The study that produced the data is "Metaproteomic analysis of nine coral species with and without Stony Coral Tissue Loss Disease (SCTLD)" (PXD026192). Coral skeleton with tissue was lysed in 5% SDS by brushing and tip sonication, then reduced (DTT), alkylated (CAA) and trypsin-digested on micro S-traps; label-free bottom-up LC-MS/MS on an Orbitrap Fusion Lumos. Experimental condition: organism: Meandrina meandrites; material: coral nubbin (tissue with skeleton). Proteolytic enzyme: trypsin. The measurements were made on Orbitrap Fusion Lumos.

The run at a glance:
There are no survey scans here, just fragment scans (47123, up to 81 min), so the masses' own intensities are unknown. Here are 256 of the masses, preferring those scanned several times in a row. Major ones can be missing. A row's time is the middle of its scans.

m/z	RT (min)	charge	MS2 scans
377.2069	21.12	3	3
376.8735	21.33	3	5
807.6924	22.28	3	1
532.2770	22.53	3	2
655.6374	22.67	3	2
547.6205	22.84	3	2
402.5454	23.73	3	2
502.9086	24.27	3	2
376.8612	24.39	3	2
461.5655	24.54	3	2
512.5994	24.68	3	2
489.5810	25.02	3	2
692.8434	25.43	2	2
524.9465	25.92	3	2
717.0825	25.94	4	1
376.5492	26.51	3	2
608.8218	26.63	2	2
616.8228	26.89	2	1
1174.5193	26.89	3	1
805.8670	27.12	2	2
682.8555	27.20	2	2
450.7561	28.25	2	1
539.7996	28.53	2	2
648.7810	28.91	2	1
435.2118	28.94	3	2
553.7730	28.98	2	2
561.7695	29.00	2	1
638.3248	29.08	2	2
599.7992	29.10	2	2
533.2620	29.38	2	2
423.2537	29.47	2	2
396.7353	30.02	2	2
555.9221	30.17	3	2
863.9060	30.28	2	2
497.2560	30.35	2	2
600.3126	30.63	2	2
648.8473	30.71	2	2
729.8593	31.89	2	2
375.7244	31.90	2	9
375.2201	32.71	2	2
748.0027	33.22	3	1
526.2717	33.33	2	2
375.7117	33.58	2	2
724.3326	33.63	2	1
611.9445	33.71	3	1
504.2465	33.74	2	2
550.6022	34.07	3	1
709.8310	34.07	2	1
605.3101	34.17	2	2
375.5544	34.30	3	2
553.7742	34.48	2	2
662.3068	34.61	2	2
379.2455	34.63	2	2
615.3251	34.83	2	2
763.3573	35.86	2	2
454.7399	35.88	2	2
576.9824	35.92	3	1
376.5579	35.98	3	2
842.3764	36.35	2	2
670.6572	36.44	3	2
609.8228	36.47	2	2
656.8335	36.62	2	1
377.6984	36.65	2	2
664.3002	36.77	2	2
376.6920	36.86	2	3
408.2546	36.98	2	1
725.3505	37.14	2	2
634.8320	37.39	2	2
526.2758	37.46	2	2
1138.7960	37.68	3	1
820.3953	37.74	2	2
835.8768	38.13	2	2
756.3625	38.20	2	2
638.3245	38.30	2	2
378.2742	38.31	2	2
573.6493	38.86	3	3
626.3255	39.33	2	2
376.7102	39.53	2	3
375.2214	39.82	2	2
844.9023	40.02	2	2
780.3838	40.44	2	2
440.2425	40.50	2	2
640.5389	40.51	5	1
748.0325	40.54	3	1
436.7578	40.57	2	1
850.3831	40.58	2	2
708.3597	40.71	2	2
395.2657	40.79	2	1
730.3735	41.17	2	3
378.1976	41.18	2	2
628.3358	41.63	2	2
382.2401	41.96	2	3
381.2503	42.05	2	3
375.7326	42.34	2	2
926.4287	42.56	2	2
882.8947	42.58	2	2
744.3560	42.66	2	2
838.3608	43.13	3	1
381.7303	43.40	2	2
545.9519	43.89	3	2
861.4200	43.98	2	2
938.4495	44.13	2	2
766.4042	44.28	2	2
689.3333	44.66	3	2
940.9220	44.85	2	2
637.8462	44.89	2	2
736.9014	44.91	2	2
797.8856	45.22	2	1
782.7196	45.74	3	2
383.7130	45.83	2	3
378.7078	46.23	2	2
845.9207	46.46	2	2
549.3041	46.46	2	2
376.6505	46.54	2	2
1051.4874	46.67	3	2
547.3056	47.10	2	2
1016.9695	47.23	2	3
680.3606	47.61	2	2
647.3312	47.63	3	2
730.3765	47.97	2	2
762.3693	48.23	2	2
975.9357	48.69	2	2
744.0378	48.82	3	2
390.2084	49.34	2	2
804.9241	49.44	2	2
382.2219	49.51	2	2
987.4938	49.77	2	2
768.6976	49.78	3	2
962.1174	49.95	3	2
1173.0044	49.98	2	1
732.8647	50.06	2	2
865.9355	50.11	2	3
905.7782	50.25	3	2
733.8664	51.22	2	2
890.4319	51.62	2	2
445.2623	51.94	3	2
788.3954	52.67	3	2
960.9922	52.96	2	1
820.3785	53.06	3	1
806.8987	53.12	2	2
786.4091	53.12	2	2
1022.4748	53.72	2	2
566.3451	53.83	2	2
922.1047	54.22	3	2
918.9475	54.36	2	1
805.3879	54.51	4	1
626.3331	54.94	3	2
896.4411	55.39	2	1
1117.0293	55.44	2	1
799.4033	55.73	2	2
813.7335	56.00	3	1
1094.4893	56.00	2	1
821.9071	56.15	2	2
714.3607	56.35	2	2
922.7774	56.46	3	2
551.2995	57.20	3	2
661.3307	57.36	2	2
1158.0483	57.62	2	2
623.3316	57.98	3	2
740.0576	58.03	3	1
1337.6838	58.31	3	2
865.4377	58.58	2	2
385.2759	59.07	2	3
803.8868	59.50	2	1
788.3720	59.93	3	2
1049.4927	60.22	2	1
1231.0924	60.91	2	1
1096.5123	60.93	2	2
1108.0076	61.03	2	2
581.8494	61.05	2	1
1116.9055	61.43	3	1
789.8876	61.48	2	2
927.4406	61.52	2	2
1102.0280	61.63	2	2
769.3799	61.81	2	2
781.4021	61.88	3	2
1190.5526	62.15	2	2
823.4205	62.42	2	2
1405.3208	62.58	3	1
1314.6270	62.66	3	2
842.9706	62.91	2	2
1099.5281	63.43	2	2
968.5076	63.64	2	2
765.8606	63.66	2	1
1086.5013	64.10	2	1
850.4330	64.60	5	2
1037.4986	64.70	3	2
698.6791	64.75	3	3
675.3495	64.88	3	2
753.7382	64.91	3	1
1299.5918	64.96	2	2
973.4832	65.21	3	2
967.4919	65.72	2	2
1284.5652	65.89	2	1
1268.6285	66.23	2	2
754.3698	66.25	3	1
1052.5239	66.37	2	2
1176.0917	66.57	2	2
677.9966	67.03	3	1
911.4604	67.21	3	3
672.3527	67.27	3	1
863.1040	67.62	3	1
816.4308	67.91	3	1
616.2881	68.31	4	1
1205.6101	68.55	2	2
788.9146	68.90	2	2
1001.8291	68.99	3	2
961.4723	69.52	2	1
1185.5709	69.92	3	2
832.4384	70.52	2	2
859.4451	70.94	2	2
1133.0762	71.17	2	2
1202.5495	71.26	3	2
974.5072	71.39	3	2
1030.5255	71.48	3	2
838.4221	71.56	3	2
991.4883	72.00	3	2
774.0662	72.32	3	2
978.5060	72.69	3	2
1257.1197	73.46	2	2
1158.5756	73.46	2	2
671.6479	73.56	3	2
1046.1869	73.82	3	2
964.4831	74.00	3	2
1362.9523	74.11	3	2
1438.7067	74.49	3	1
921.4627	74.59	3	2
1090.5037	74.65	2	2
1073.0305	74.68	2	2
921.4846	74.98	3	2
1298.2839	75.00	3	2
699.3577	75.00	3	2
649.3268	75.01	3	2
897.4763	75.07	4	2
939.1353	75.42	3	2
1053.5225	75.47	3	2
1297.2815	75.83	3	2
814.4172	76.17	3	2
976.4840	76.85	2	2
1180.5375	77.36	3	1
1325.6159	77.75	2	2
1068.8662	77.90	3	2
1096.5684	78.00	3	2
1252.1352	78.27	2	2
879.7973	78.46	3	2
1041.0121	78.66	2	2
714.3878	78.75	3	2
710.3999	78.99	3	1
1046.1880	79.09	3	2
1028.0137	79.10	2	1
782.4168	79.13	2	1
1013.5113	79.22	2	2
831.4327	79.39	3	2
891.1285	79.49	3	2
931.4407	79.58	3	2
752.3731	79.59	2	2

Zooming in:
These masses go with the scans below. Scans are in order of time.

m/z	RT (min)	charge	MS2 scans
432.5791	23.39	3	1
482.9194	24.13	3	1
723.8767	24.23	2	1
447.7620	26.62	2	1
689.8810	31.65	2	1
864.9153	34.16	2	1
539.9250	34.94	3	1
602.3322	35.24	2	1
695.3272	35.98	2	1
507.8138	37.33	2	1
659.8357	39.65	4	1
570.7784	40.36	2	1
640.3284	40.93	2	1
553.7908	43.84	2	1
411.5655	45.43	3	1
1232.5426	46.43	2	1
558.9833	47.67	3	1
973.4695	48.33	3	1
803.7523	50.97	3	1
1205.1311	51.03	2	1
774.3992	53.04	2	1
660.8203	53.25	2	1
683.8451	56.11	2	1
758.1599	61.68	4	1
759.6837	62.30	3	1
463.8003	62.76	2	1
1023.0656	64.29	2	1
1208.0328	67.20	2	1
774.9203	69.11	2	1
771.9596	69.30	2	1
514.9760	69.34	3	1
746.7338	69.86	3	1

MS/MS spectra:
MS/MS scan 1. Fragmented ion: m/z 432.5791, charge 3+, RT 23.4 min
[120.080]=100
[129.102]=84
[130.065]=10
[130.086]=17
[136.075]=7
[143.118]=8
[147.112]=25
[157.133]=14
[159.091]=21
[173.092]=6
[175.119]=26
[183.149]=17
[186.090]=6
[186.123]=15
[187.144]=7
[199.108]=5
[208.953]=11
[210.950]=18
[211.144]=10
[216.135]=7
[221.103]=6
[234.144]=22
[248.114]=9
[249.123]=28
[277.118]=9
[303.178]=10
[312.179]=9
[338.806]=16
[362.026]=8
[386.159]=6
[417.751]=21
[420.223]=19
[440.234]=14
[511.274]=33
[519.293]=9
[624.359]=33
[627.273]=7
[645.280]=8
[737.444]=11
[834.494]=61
Rank 1: FEGKPLLAQHR
Confidence in the match: 0.99
Not ruled out: none
Interpreted peaks:
175.119,y1
312.179,y2
440.234,y3
511.274,y4
624.359,y5
737.444,y6
834.494,y7
417.751,y7^2
277.118,b2
249.123,a2
183.149,int. PL-CO
186.123,int. GK
211.144,int. PL
120.080,immonium F

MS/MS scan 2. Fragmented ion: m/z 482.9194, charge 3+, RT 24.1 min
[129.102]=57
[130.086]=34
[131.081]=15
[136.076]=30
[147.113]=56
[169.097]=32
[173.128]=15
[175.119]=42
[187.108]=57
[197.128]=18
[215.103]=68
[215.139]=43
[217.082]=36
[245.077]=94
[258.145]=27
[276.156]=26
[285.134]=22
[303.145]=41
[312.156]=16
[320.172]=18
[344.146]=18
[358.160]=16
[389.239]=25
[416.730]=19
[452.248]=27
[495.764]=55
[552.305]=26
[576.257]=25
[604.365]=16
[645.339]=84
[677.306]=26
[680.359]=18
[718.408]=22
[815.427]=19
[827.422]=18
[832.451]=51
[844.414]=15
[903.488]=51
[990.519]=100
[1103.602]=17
Rank 1: VDELSANNSKLEK
Confidence in the match: 0.99
Not ruled out: none
Interpreted peaks:
147.113,y1
276.156,y2
389.239,y3
604.365,y5
718.408,y6
832.451,y7
416.730,y7^2
903.488,y8
452.248,y8^2
990.519,y9
495.764,y9^2
1103.602,y10
552.305,y10^2
215.103,b2
344.146,b3
129.102,y1-H2O
130.086,y1-NH3
258.145,y2-H2O
815.427,y7-NH3
187.108,a2
217.082,int. DE-CO
245.077,int. DE
358.160,int. DEL

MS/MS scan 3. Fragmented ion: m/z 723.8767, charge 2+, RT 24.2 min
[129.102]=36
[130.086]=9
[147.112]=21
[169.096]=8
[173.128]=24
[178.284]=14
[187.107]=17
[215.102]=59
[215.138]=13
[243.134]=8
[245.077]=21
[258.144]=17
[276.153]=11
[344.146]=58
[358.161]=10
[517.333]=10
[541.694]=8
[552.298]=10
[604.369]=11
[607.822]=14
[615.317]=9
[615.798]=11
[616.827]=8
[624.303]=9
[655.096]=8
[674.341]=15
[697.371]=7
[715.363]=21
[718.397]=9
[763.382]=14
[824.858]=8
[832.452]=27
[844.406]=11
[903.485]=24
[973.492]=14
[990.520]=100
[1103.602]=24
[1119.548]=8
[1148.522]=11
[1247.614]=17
Same neutral mass as scan 2, at another charge and at about the same time. Recurring here: scan 2's y2, y5, y6, y7, y8, y9, y10 and y10^2.
Rank 1: VDELSANNSKLEK
Confidence in the match: 0.99
Not ruled out: none
Interpreted peaks:
147.112,y1
276.153,y2
517.333,y4
604.369,y5
718.397,y6
832.452,y7
903.485,y8
990.520,y9
1103.602,y10
552.298,y10^2
616.827,y11^2
674.341,y12^2
215.102,b2
344.146,b3
129.102,y1-H2O
130.086,y1-NH3
258.144,y2-H2O
973.492,y9-NH3
607.822,y11-H2O^2
187.107,a2
715.363,p-NH3^2
215.138,int. EL-CO
243.134,int. EL
245.077,int. DE
358.161,int. DEL

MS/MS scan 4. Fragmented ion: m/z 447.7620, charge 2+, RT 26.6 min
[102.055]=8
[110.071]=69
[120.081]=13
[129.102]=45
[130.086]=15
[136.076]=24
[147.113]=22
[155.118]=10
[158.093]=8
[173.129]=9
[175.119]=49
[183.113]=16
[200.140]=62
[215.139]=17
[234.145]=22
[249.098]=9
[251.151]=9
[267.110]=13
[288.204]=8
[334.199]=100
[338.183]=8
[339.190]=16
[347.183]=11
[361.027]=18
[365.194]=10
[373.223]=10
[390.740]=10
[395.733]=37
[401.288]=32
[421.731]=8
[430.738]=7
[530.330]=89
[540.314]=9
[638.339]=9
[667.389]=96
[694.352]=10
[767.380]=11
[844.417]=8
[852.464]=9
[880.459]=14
Rank 1: NLHELLR
Confidence in the match: 0.99
Not ruled out: none
Interpreted peaks:
175.119,y1
288.204,y2
401.288,y3
530.330,y4
667.389,y5
334.199,y5^2
390.740,y6^2
365.194,b3
158.093,y1-NH3
347.183,b3-H2O
200.140,a2
249.098,int. HE-H2O
251.151,int. LH
267.110,int. HE
102.055,immonium E
110.071,immonium H

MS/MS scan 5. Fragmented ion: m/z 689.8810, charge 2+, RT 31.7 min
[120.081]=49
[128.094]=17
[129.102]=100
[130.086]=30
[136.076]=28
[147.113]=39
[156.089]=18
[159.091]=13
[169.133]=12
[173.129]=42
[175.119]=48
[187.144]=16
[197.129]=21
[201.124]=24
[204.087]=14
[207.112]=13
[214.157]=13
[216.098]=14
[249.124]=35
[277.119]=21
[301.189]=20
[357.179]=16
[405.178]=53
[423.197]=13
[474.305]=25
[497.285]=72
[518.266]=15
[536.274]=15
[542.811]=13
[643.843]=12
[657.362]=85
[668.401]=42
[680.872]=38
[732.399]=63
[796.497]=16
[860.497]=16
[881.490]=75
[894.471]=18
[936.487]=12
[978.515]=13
Rank 1: FEQLKPVIM[Oxidation]EK via the M+1 peak
Confidence in the match: 0.99
Not ruled out: none
Interpreted peaks:
147.113,y1
423.197,y3
536.274,y4
732.399,y6
860.497,y7
277.119,b2
405.178,b3
518.266,b4
129.102,y1-H2O
130.086,y1-NH3
668.401,y6-CH4SO
796.497,y7-CH4SO
542.811,y9-NH3^2
249.124,a2
680.872,p-NH3^2
120.081,immonium F

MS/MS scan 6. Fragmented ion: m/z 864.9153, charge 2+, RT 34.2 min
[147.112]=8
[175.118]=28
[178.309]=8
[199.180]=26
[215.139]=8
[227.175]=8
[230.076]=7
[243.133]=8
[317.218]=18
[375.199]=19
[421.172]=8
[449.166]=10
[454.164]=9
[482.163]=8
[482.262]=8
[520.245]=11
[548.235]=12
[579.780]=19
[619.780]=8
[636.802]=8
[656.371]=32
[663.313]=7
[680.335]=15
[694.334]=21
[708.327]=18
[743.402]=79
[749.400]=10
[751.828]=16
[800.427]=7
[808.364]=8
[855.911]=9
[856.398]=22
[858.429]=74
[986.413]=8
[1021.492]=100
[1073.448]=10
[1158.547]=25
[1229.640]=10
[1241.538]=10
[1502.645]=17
Rank 1: LIDN[Deamidated]NHYDSPAIAER
Confidence in the match: 0.85
Not ruled out: LIDNN[Deamidated]HYDSPAIAER (confidence 0.10)
Same sequence; the site is what is uncertain.
Interpreted peaks (best match):
175.118,y1
375.199,y3
656.371,y6
743.402,y7
858.429,y8
1021.492,y9
1158.547,y10
579.780,y10^2
636.802,y11^2
1502.645,y13
751.828,y13^2
808.364,y14^2
227.175,b2
708.327,b6
986.413,b8
1073.448,b9
1241.538,b11
199.180,a2
680.335,a6
855.911,p-H2O^2
856.398,p-NH3^2
230.076,int. N[Deamidated]N
482.163,int. DN[Deamidated]NH
482.262,int. PAIAE

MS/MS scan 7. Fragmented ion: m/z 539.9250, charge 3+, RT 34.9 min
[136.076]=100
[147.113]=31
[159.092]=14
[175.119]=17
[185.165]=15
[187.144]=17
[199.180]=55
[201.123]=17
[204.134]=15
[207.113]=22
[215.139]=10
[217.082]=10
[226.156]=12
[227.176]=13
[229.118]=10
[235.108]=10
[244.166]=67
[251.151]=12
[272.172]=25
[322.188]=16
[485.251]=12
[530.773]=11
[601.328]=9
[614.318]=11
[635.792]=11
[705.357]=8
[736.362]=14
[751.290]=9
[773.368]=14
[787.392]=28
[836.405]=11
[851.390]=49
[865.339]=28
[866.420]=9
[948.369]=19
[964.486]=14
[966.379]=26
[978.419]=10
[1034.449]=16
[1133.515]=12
Rank 1: YAIHVTC[Carbamidomethyl]GDEDIPK
Confidence in the match: 0.99
Not ruled out: none
Interpreted peaks:
147.113,y1
244.166,y2
773.368,y7
1034.449,y9
1133.515,y10
635.792,y11^2
235.108,b2
485.251,b4
226.156,y2-H2O
207.113,a2
322.188,int. AIH
136.076,immonium Y

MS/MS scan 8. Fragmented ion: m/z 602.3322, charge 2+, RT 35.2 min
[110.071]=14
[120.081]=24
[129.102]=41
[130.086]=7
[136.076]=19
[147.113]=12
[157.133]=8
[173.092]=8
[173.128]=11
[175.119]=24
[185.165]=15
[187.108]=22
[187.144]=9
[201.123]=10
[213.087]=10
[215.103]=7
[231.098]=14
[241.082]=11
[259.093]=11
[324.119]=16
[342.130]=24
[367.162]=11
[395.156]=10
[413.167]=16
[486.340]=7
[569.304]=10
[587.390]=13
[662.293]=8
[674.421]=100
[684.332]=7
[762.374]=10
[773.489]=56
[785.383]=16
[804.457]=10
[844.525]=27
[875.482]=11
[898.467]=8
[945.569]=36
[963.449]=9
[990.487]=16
Rank 1: EETAVSTVVIR
Confidence in the match: 0.99
Not ruled out: none
Interpreted peaks:
175.119,y1
486.340,y4
587.390,y5
674.421,y6
773.489,y7
844.525,y8
945.569,y9
259.093,b2
241.082,b2-H2O
342.130,b3-H2O
413.167,b4-H2O
231.098,a2
173.092,int. TA
173.128,int. TV-CO
187.108,int. VS
201.123,int. TV

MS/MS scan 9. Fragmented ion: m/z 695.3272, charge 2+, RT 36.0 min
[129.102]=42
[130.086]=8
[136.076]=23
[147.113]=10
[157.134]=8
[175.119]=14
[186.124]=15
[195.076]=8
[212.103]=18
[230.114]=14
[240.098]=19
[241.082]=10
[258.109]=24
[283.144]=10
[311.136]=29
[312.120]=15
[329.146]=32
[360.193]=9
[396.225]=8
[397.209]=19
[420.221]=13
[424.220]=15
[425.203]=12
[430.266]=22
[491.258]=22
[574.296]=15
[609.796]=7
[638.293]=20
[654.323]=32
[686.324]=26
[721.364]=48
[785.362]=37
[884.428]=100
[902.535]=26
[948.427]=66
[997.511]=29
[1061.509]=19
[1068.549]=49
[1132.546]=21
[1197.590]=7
Rank 1: unidentified

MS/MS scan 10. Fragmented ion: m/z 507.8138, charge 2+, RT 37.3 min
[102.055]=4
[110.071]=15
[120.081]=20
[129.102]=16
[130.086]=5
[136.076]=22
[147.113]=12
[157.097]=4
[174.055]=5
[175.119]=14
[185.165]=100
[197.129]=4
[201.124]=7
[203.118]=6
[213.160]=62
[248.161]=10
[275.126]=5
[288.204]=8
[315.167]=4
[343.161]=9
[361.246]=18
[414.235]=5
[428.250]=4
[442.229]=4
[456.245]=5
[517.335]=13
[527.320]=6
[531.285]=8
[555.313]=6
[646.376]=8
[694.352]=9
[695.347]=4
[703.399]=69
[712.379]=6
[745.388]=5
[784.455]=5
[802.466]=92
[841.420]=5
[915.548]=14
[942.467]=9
Rank 1: VLVGEGVLTK
Confidence in the match: 0.99
Not ruled out: none
Interpreted peaks:
147.113,y1
248.161,y2
361.246,y3
517.335,y5
646.376,y6
703.399,y7
802.466,y8
915.548,y9
213.160,b2
555.313,b6
129.102,y1-H2O
130.086,y1-NH3
784.455,y8-H2O
185.165,a2
527.320,a6
157.097,int. VG
343.161,int. VGEG
102.055,immonium E

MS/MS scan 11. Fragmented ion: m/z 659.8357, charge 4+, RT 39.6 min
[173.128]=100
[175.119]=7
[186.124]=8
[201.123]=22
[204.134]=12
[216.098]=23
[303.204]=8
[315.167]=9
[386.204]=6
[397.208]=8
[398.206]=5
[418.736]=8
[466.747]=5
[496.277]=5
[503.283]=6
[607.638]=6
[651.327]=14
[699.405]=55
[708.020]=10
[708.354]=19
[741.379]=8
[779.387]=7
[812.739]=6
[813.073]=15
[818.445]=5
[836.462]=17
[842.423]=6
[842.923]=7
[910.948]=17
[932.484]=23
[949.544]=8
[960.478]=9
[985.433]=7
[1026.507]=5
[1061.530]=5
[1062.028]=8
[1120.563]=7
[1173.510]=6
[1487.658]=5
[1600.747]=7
Rank 1: SITNVAMVHC[Carbamidomethyl]ETSTGVIHPVAEVGK
Confidence in the match: 0.90
Not ruled out: none
Interpreted peaks:
204.134,y2
303.204,y3
503.283,y5
699.405,y7
836.462,y8
418.736,y8^2
949.544,y9
842.423,y16^2
910.948,y17^2
607.638,y17^3
960.478,y18^2
1061.530,y20^2
708.020,y20^3
812.739,y23^3
201.123,b2
186.124,y2-H2O
818.445,y8-H2O
398.206,b4-H2O
173.128,a2
216.098,int. TN
315.167,int. TNV
386.204,int. TNVA
397.208,int. PVAE
496.277,int. PVAEV
708.354,y20^3 13C
813.073,y23^3 13C
842.923,y16^2 13C
1062.028,y20^2 13C

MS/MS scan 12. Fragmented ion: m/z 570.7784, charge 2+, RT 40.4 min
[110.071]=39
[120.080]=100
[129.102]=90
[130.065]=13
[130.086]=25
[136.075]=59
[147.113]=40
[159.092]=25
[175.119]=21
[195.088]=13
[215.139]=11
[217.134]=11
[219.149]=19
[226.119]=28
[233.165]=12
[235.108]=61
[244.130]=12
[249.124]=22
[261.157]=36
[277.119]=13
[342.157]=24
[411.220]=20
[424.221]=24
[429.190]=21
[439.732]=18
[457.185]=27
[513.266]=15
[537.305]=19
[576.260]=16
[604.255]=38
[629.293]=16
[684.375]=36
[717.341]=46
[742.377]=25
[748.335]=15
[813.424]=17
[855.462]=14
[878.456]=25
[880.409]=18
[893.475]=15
Rank 1: DFGHFLYNK
Confidence in the match: 0.99
Not ruled out: none
Interpreted peaks:
147.113,y1
261.157,y2
424.221,y3
537.305,y4
684.375,y5
411.220,y6^2
878.456,y7
439.732,y7^2
513.266,y8^2
457.185,b4
604.255,b5
717.341,b6
880.409,b7
129.102,y1-H2O
130.086,y1-NH3
244.130,y2-NH3
235.108,a2
429.190,a4
576.260,a5
195.088,int. GH
342.157,int. FGH
110.071,immonium H
120.080,immonium F
136.075,immonium Y

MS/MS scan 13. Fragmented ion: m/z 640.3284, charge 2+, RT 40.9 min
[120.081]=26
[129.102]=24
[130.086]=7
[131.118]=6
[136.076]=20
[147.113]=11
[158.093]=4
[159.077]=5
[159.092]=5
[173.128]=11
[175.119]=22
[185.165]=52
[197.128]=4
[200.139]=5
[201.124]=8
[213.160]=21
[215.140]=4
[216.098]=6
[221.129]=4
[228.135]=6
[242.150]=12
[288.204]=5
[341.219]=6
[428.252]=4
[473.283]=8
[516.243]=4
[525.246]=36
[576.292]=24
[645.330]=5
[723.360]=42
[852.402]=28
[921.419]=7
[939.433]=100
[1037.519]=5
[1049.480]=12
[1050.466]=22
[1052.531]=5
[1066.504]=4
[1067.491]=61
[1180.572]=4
Rank 1: VLQSEFCNAIR
Confidence in the match: 0.99
Not ruled out: none
Interpreted peaks:
175.119,y1
288.204,y2
473.283,y4
576.292,y5
723.360,y6
852.402,y7
939.433,y8
1067.491,y9
1180.572,y10
213.160,b2
341.219,b3
428.252,b4
921.419,b8
158.093,y1-NH3
1049.480,y9-H2O
1050.466,y9-NH3
525.246,y9-H2O^2
185.165,a2
216.098,int. QS
242.150,int. LQ
120.081,immonium F

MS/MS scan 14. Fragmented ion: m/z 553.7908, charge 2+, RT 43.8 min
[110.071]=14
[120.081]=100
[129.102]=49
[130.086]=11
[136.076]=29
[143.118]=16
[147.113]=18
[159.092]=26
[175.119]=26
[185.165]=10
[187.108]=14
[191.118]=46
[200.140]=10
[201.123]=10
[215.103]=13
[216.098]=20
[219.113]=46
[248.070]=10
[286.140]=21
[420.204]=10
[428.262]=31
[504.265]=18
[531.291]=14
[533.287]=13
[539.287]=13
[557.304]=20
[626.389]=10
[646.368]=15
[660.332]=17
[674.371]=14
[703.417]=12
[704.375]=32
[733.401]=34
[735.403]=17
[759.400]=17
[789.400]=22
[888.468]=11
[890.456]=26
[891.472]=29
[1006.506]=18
Rank 1: FAVDAVKLED
Confidence in the match: 0.85
Not ruled out: none
Interpreted peaks:
504.265,y4
674.371,y6
789.400,y7
888.468,y8
219.113,b2
191.118,a2
286.140,int. AVD
120.081,immonium F

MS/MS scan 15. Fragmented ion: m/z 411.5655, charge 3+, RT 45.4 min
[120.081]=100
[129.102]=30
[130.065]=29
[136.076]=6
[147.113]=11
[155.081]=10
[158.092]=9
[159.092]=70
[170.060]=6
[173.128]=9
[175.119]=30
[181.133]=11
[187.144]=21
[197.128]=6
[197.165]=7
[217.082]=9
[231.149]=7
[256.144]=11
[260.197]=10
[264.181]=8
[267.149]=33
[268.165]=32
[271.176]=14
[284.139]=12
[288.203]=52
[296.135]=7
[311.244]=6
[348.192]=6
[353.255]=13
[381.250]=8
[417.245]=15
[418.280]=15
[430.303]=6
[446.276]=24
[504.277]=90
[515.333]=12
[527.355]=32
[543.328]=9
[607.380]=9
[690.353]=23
Rank 1: KIGFPWSEIR
Confidence in the match: 0.99
Not ruled out: none
Interpreted peaks:
175.119,y1
288.203,y2
417.245,y3
504.277,y4
690.353,y5
446.276,b4
543.328,b5
158.092,y1-NH3
271.176,y2-NH3
418.280,a4
515.333,a5
217.082,int. SE
256.144,int. PW-CO
284.139,int. PW
120.081,immonium F
159.092,immonium W

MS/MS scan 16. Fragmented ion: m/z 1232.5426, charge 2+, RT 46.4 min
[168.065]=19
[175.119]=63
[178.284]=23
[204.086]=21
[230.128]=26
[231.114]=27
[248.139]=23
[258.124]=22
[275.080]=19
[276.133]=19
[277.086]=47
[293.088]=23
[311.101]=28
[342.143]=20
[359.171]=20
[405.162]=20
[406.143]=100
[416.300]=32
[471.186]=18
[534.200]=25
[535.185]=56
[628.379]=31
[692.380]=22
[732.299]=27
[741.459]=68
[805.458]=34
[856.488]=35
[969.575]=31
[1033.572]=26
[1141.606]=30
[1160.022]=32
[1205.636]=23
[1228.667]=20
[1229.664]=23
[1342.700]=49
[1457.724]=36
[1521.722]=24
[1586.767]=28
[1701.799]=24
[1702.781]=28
Rank 1: QFM[Oxidation]EFDEDNSGDIDIM[Oxidation]ELKR
Confidence in the match: 0.90
Not ruled out: none
Interpreted peaks:
175.119,y1
416.300,y3
692.380,y5
805.458,y6
1033.572,y8
1205.636,y10
1521.722,y13
276.133,b2
628.379,y5-CH4SO
741.459,y6-CH4SO
856.488,y7-CH4SO
969.575,y8-CH4SO
1342.700,y12-CH4SO
1457.724,y13-CH4SO
1586.767,y14-CH4SO
1701.799,y15-CH4SO
258.124,b2-H2O
359.171,b3-CH4SO
405.162,b3-H2O
406.143,b3-NH3
534.200,b4-H2O
535.185,b4-NH3
248.139,a2

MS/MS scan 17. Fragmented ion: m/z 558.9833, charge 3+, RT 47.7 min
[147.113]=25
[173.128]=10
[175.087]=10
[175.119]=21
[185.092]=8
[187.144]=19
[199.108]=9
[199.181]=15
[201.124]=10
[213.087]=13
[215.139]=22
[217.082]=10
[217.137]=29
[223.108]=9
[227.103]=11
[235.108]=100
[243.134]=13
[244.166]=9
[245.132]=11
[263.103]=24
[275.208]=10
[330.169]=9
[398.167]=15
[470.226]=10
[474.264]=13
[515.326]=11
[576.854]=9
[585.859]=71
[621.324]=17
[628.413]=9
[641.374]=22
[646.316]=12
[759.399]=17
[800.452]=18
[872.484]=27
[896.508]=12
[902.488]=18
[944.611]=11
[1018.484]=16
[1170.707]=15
Rank 1: no peptide assigned

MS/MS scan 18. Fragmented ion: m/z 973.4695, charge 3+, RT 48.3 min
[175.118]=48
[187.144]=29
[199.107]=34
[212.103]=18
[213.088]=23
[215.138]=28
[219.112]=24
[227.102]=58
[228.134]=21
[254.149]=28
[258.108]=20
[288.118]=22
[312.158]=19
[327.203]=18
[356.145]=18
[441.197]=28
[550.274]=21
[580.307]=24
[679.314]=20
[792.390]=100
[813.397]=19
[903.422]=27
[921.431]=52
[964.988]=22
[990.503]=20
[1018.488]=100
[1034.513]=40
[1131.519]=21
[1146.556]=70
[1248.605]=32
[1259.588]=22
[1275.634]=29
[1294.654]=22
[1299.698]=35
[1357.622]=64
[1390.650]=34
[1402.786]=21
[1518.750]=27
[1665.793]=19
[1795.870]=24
Rank 1: ISGEPEPKVEWFKDEQPIEEGGNFR via the M+1 peak
Confidence in the match: 0.90
Not ruled out: none
Interpreted peaks:
175.118,y1
550.274,y5
679.314,y6
921.431,y8
1018.488,y9
1146.556,y10
1390.650,y12
1665.793,y14
903.422,y8-H2O
813.397,b14-NH3^2
356.145,int. EPE

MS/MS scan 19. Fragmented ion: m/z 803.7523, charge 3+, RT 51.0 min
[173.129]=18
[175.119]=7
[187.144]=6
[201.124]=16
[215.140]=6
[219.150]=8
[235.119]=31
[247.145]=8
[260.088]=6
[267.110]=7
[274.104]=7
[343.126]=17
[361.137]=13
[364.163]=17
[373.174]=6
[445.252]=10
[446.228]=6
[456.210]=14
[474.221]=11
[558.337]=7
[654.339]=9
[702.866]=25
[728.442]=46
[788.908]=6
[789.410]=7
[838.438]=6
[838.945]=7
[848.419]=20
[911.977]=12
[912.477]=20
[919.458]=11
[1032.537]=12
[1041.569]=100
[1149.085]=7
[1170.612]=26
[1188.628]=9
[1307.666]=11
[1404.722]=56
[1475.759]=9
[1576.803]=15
Rank 1: ISGDTIFVTAPHEPTDGIIGVNR
Confidence in the match: 0.99
Not ruled out: none
Interpreted peaks:
175.119,y1
445.252,y4
558.337,y5
728.442,y7
1041.569,y10
1170.612,y11
1307.666,y12
654.339,y12^2
1404.722,y13
702.866,y13^2
1475.759,y14
1576.803,y15
788.908,y15^2
838.438,y16^2
911.977,y17^2
201.124,b2
373.174,b4
474.221,b5
456.210,b5-H2O
173.129,a2
446.228,a5
187.144,int. TI-CO
215.140,int. TI
219.150,int. FV-CO
235.119,int. PH
247.145,int. FV
260.088,int. SGD
267.110,int. HE
274.104,int. GDT
361.137,int. SGDT
364.163,int. PHE
789.410,y15^2 13C
838.945,y16^2 13C
912.477,y17^2 13C

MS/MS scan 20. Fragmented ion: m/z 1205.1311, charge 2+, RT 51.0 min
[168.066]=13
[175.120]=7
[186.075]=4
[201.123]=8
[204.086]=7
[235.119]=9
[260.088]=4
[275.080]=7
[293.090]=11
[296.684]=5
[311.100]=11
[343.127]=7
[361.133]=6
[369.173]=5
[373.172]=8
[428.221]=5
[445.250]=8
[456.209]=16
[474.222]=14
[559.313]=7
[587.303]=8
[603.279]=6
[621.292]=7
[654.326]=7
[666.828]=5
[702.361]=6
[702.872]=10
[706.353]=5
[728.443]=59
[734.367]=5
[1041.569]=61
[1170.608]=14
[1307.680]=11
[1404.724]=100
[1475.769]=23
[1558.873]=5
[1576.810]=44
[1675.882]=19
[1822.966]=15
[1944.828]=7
Same neutral mass as scan 19, at another charge and at about the same time. Recurring here: that scan's y10, y11, y12, y12^2, y13, y13^2, y14 and y15.
Rank 1: ISGDTIFVTAPHEPTDGIIGVNR
Confidence in the match: 0.99
Not ruled out: none
Interpreted peaks:
175.120,y1
445.250,y4
728.443,y7
1041.569,y10
1170.608,y11
1307.680,y12
654.326,y12^2
1404.724,y13
702.872,y13^2
1475.769,y14
1576.810,y15
1675.882,y16
1822.966,y17
201.123,b2
373.172,b4
474.222,b5
587.303,b6
734.367,b7
428.221,y4-NH3
456.209,b5-H2O
559.313,a6
235.119,int. PH
260.088,int. SGD
361.133,int. SGDT

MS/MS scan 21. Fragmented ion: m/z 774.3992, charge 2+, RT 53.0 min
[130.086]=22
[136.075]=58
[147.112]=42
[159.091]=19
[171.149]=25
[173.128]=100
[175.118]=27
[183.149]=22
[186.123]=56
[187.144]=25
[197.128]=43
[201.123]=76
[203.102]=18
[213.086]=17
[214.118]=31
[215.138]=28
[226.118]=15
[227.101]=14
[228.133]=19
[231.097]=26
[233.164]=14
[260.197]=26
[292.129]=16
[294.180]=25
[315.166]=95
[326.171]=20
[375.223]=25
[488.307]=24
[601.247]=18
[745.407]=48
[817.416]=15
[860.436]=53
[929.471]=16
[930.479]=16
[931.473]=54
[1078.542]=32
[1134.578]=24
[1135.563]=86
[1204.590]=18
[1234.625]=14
Rank 1: SINVGFANGAEIDLK
Confidence in the match: 0.90
Not ruled out: none
Interpreted peaks:
147.112,y1
260.197,y2
375.223,y3
488.307,y4
745.407,y7
930.479,y9
1134.578,y11
201.123,b2
315.166,b3
860.436,b9
931.473,b10
130.086,y1-NH3
173.128,a2
186.123,int. NV-CO
214.118,int. NV
228.133,int. IN

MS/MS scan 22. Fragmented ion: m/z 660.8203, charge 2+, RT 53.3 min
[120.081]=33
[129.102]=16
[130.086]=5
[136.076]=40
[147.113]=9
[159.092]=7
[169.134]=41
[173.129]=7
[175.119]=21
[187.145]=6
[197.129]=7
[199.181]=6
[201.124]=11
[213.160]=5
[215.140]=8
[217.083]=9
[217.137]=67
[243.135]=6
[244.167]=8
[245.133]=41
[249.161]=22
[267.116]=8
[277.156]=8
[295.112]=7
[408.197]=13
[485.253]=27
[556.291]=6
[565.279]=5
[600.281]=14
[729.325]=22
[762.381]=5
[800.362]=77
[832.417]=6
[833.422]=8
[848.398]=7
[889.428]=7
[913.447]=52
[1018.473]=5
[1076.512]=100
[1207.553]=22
Rank 1: IMYLAEDYFR
Confidence in the match: 0.99
Not ruled out: none
Interpreted peaks:
175.119,y1
485.253,y3
600.281,y4
729.325,y5
800.362,y6
913.447,y7
1076.512,y8
1207.553,y9
245.133,b2
408.197,b3
217.137,a2
249.161,int. YL-CO
267.116,int. MY-CO
277.156,int. YL
295.112,int. MY
120.081,immonium F
136.076,immonium Y

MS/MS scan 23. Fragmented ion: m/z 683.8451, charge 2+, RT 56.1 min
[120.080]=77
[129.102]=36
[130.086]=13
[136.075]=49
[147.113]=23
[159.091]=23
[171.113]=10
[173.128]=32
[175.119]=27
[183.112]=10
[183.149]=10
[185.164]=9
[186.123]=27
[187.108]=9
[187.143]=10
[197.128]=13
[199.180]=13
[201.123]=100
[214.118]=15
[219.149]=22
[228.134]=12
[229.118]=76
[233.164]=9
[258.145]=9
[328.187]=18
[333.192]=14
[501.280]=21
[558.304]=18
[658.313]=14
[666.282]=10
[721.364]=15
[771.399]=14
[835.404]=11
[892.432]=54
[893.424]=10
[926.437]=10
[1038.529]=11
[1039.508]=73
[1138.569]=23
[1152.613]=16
Rank 1: DIVFGNYGPAWK
Confidence in the match: 0.99
Not ruled out: none
Interpreted peaks:
147.113,y1
333.192,y2
501.280,y4
558.304,y5
721.364,y6
835.404,y7
892.432,y8
1039.508,y9
1138.569,y10
229.118,b2
328.187,b3
129.102,y1-H2O
130.086,y1-NH3
201.123,a2
120.080,immonium F
136.075,immonium Y
159.091,immonium W

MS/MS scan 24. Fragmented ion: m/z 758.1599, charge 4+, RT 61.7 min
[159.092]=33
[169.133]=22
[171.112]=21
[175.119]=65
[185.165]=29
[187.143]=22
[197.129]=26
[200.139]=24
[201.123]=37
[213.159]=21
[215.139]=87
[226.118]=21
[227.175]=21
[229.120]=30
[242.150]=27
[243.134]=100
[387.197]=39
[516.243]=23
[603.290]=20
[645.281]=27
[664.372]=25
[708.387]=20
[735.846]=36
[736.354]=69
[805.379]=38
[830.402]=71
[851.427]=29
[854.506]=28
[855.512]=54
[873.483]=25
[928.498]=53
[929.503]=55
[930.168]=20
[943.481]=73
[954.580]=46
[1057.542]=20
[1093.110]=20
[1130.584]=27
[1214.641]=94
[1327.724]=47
Rank 1: LEVNNQFVTLPAYNVIGTILGKEEPDR
Confidence in the match: 0.90
Not ruled out: none
Interpreted peaks:
175.119,y1
387.197,y3
516.243,y4
645.281,y5
830.402,y7
943.481,y8
1214.641,y11
1327.724,y12
664.372,y12^2
1093.110,y20^2
243.134,b2
215.139,a2
171.112,int. IG
185.165,int. VI-CO
201.123,int. VT
213.159,int. VI
227.175,int. IL
229.120,int. EV

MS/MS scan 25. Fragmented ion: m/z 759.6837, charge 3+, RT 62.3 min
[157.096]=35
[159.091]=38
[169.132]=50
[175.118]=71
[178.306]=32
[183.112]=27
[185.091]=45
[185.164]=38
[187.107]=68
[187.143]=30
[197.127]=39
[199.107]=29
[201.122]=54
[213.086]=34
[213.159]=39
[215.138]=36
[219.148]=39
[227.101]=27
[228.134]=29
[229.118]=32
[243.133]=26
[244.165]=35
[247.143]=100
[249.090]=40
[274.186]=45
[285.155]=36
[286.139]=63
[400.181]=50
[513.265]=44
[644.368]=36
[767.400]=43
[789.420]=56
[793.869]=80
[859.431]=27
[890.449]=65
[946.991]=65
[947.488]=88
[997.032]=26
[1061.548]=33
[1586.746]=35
Rank 1: no confident match

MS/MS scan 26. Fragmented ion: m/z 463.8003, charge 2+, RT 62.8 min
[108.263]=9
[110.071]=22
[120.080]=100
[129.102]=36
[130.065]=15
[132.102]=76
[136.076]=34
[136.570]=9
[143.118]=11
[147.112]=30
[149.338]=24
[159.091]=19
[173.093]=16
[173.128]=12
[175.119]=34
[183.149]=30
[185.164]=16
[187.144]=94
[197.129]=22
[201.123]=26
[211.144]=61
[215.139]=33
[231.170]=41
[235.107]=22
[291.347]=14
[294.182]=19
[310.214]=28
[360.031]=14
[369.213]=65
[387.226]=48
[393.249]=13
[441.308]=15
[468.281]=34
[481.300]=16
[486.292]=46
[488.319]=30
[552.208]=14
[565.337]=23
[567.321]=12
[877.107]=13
Rank 1: TITAVPLVI
Confidence in the match: 0.98
Not ruled out: none
Interpreted peaks:
132.102,y1
231.170,y2
441.308,y4
215.139,b2
387.226,b4
486.292,b5
197.129,b2-H2O
369.213,b4-H2O
468.281,b5-H2O
565.337,b6-H2O
187.144,a2
173.093,int. TA
183.149,int. PL-CO
211.144,int. PL
310.214,int. VPL

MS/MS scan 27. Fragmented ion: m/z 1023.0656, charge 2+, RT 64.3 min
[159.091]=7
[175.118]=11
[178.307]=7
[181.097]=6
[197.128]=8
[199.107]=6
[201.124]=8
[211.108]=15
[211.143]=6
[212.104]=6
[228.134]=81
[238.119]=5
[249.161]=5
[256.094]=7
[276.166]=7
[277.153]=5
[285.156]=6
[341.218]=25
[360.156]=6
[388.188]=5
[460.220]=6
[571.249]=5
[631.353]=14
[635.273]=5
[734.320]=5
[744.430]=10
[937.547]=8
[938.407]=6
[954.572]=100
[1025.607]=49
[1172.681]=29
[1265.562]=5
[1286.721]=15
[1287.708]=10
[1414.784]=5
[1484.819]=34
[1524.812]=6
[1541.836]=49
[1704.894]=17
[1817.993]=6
Rank 1: VQLYGPTNFAPIINQITR
Confidence in the match: 0.99
Not ruled out: none
Interpreted peaks:
175.118,y1
276.166,y2
631.353,y5
744.430,y6
954.572,y8
1025.607,y9
1172.681,y10
1286.721,y11
1484.819,y13
1541.836,y14
1704.894,y15
1817.993,y16
228.134,b2
341.218,b3
1414.784,b13
937.547,y8-NH3
1524.812,y14-NH3
211.108,b2-NH3
181.097,int. PT-H2O
199.107,int. PT
211.143,int. PI
249.161,int. LY-CO
277.153,int. LY
460.220,int. PTNF

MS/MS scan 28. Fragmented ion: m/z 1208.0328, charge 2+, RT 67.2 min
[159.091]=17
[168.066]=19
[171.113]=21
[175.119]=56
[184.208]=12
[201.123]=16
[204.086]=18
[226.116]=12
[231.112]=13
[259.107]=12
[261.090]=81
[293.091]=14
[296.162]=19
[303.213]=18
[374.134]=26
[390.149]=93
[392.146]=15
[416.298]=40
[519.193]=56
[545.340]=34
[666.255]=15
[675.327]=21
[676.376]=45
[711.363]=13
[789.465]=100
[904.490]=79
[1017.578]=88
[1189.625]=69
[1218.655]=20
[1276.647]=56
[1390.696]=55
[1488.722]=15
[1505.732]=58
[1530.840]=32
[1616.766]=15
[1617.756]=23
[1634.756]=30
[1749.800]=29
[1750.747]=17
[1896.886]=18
Rank 1: [Gln->pyro-Glu]-QFMEFDEDNSGDIDIMELKR
Confidence in the match: 0.99
Not ruled out: none
Interpreted peaks:
175.119,y1
303.213,y2
416.298,y3
545.340,y4
676.376,y5
789.465,y6
904.490,y7
1017.578,y8
1189.625,y10
1276.647,y11
1390.696,y12
1505.732,y13
1634.756,y14
1749.800,y15
1896.886,y16
259.107,b2
390.149,b3
519.193,b4
666.255,b5
1488.722,y13-NH3
1616.766,y14-H2O
1617.756,y14-NH3
231.112,a2
261.090,int. ME
374.134,int. EFD-H2O
392.146,int. EFD

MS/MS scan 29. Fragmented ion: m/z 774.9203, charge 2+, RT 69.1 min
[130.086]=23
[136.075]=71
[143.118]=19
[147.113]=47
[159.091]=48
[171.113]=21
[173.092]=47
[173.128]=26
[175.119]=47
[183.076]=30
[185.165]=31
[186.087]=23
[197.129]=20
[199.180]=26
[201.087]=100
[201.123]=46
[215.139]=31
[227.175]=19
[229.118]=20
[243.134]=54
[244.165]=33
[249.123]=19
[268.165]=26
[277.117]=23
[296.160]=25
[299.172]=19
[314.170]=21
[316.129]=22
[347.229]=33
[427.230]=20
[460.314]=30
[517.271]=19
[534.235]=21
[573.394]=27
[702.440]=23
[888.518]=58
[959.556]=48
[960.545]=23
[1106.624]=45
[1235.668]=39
Rank 1: EAIEFAWELLTVK
Confidence in the match: 0.99
Not ruled out: none
Interpreted peaks:
147.113,y1
347.229,y3
460.314,y4
573.394,y5
702.440,y6
888.518,y7
959.556,y8
1106.624,y9
1235.668,y10
201.087,b2
314.170,b3
130.086,y1-NH3
183.076,b2-H2O
296.160,b3-H2O
173.092,a2
173.128,int. TV-CO
197.129,int. LT-H2O
199.180,int. LL-CO
201.123,int. TV
215.139,int. LT
227.175,int. LL
243.134,int. IE
249.123,int. EF-CO
277.117,int. EF
316.129,int. WE
534.235,int. EFAW
159.091,immonium W

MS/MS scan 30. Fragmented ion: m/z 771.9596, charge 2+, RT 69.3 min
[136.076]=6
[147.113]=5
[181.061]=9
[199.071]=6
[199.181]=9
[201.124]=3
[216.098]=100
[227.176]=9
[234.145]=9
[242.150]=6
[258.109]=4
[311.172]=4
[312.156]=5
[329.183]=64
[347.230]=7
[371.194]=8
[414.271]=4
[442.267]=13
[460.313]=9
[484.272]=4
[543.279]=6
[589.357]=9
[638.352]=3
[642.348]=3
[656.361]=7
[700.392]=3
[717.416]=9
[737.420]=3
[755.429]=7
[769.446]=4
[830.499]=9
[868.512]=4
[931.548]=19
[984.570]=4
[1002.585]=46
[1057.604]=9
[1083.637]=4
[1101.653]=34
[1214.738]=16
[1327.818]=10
Rank 1: SQLLVATLQELLSK
Confidence in the match: 0.99
Not ruled out: none
Interpreted peaks:
147.113,y1
234.145,y2
347.230,y3
460.313,y4
589.357,y5
717.416,y6
830.499,y7
931.548,y8
1002.585,y9
1101.653,y10
1214.738,y11
1327.818,y12
216.098,b2
329.183,b3
442.267,b4
700.392,y6-NH3
984.570,y9-H2O
1083.637,y10-H2O
199.071,b2-NH3
311.172,b3-H2O
312.156,b3-NH3
414.271,a4
199.181,int. LL-CO
201.124,int. LS
227.176,int. LL
242.150,int. QL
258.109,int. QE
371.194,int. LQE

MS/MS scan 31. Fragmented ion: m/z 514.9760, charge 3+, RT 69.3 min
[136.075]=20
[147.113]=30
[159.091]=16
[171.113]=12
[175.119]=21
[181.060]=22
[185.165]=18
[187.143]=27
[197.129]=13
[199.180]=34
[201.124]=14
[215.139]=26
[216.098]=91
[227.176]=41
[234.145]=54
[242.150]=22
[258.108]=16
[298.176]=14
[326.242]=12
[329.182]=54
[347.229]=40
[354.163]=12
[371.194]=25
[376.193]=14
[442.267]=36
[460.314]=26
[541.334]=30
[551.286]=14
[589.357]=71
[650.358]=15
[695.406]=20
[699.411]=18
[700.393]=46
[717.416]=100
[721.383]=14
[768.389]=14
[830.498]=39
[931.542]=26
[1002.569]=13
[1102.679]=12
Same neutral mass as scan 30, in a different charge state and at about the same time. Shared peaks include scan 30's y1, y2, y3, y4, y5, y6, y7 and y8.
Rank 1: SQLLVATLQELLSK
Confidence in the match: 0.99
Not ruled out: none
Interpreted peaks:
147.113,y1
234.145,y2
347.229,y3
460.314,y4
589.357,y5
717.416,y6
830.498,y7
931.542,y8
216.098,b2
329.182,b3
442.267,b4
541.334,b5
700.393,y6-NH3
695.406,b7-H2O
171.113,int. VA
187.143,int. TL-CO
197.129,int. TL-H2O
199.180,int. LL-CO
201.124,int. LS
215.139,int. TL
227.176,int. LL
242.150,int. QL
258.108,int. QE
326.242,int. LLV
371.194,int. LQE

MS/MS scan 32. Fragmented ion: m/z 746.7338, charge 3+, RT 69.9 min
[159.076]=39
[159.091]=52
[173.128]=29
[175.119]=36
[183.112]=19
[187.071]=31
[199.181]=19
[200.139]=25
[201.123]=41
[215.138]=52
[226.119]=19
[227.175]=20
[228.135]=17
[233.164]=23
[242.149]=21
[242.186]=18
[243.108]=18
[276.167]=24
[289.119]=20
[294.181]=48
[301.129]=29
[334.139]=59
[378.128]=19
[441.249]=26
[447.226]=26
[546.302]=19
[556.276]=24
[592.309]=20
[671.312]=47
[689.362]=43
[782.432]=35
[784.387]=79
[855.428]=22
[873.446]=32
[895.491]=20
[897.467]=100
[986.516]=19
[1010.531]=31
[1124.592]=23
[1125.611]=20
Rank 1: DAFIKNPSLQNLLLDDFFK
Confidence in the match: 0.99
Not ruled out: none
Interpreted peaks:
294.181,y2
441.249,y3
556.276,y4
784.387,y6
897.467,y7
1124.592,y9
187.071,b2
334.139,b3
447.226,b4
689.362,b6
873.446,b8
855.428,b8-H2O
159.076,a2
173.128,int. SL-CO
183.112,int. SL-H2O
199.181,int. LL-CO
200.139,int. NL-CO
201.123,int. SL
227.175,int. LL
228.135,int. NL
242.149,int. LQ
242.186,int. IK
243.108,int. QN
378.128,int. DDF

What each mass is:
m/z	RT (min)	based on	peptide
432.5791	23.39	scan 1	FEGKPLLAQHR
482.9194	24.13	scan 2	VDELSANNSKLEK
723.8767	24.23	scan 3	VDELSANNSKLEK
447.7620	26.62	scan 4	NLHELLR
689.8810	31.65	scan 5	FEQLKPVIM[Oxidation]EK via the M+1 peak
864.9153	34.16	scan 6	LIDN[Deamidated]NHYDSPAIAER (site uncertain)
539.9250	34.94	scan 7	YAIHVTC[Carbamidomethyl]GDEDIPK
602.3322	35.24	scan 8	EETAVSTVVIR
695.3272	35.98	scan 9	unknown
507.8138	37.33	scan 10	VLVGEGVLTK
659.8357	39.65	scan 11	SITNVAMVHC[Carbamidomethyl]ETSTGVIHPVAEVGK
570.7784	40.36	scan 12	DFGHFLYNK
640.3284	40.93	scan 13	VLQSEFCNAIR
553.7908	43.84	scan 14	FAVDAVKLED
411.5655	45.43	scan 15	KIGFPWSEIR
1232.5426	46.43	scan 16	QFM[Oxidation]EFDEDNSGDIDIM[Oxidation]ELKR
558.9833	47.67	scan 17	unknown
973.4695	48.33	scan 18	ISGEPEPKVEWFKDEQPIEEGGNFR via the M+1 peak
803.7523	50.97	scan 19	ISGDTIFVTAPHEPTDGIIGVNR
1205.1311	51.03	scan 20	ISGDTIFVTAPHEPTDGIIGVNR
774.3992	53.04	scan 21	SINVGFANGAEIDLK
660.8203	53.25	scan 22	IMYLAEDYFR
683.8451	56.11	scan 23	DIVFGNYGPAWK
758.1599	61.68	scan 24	LEVNNQFVTLPAYNVIGTILGKEEPDR
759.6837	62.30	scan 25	unknown
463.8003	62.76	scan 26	TITAVPLVI
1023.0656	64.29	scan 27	VQLYGPTNFAPIINQITR
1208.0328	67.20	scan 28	[Gln->pyro-Glu]-QFMEFDEDNSGDIDIMELKR
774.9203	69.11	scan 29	EAIEFAWELLTVK
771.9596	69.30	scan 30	SQLLVATLQELLSK
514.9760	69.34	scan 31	SQLLVATLQELLSK
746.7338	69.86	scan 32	DAFIKNPSLQNLLLDDFFK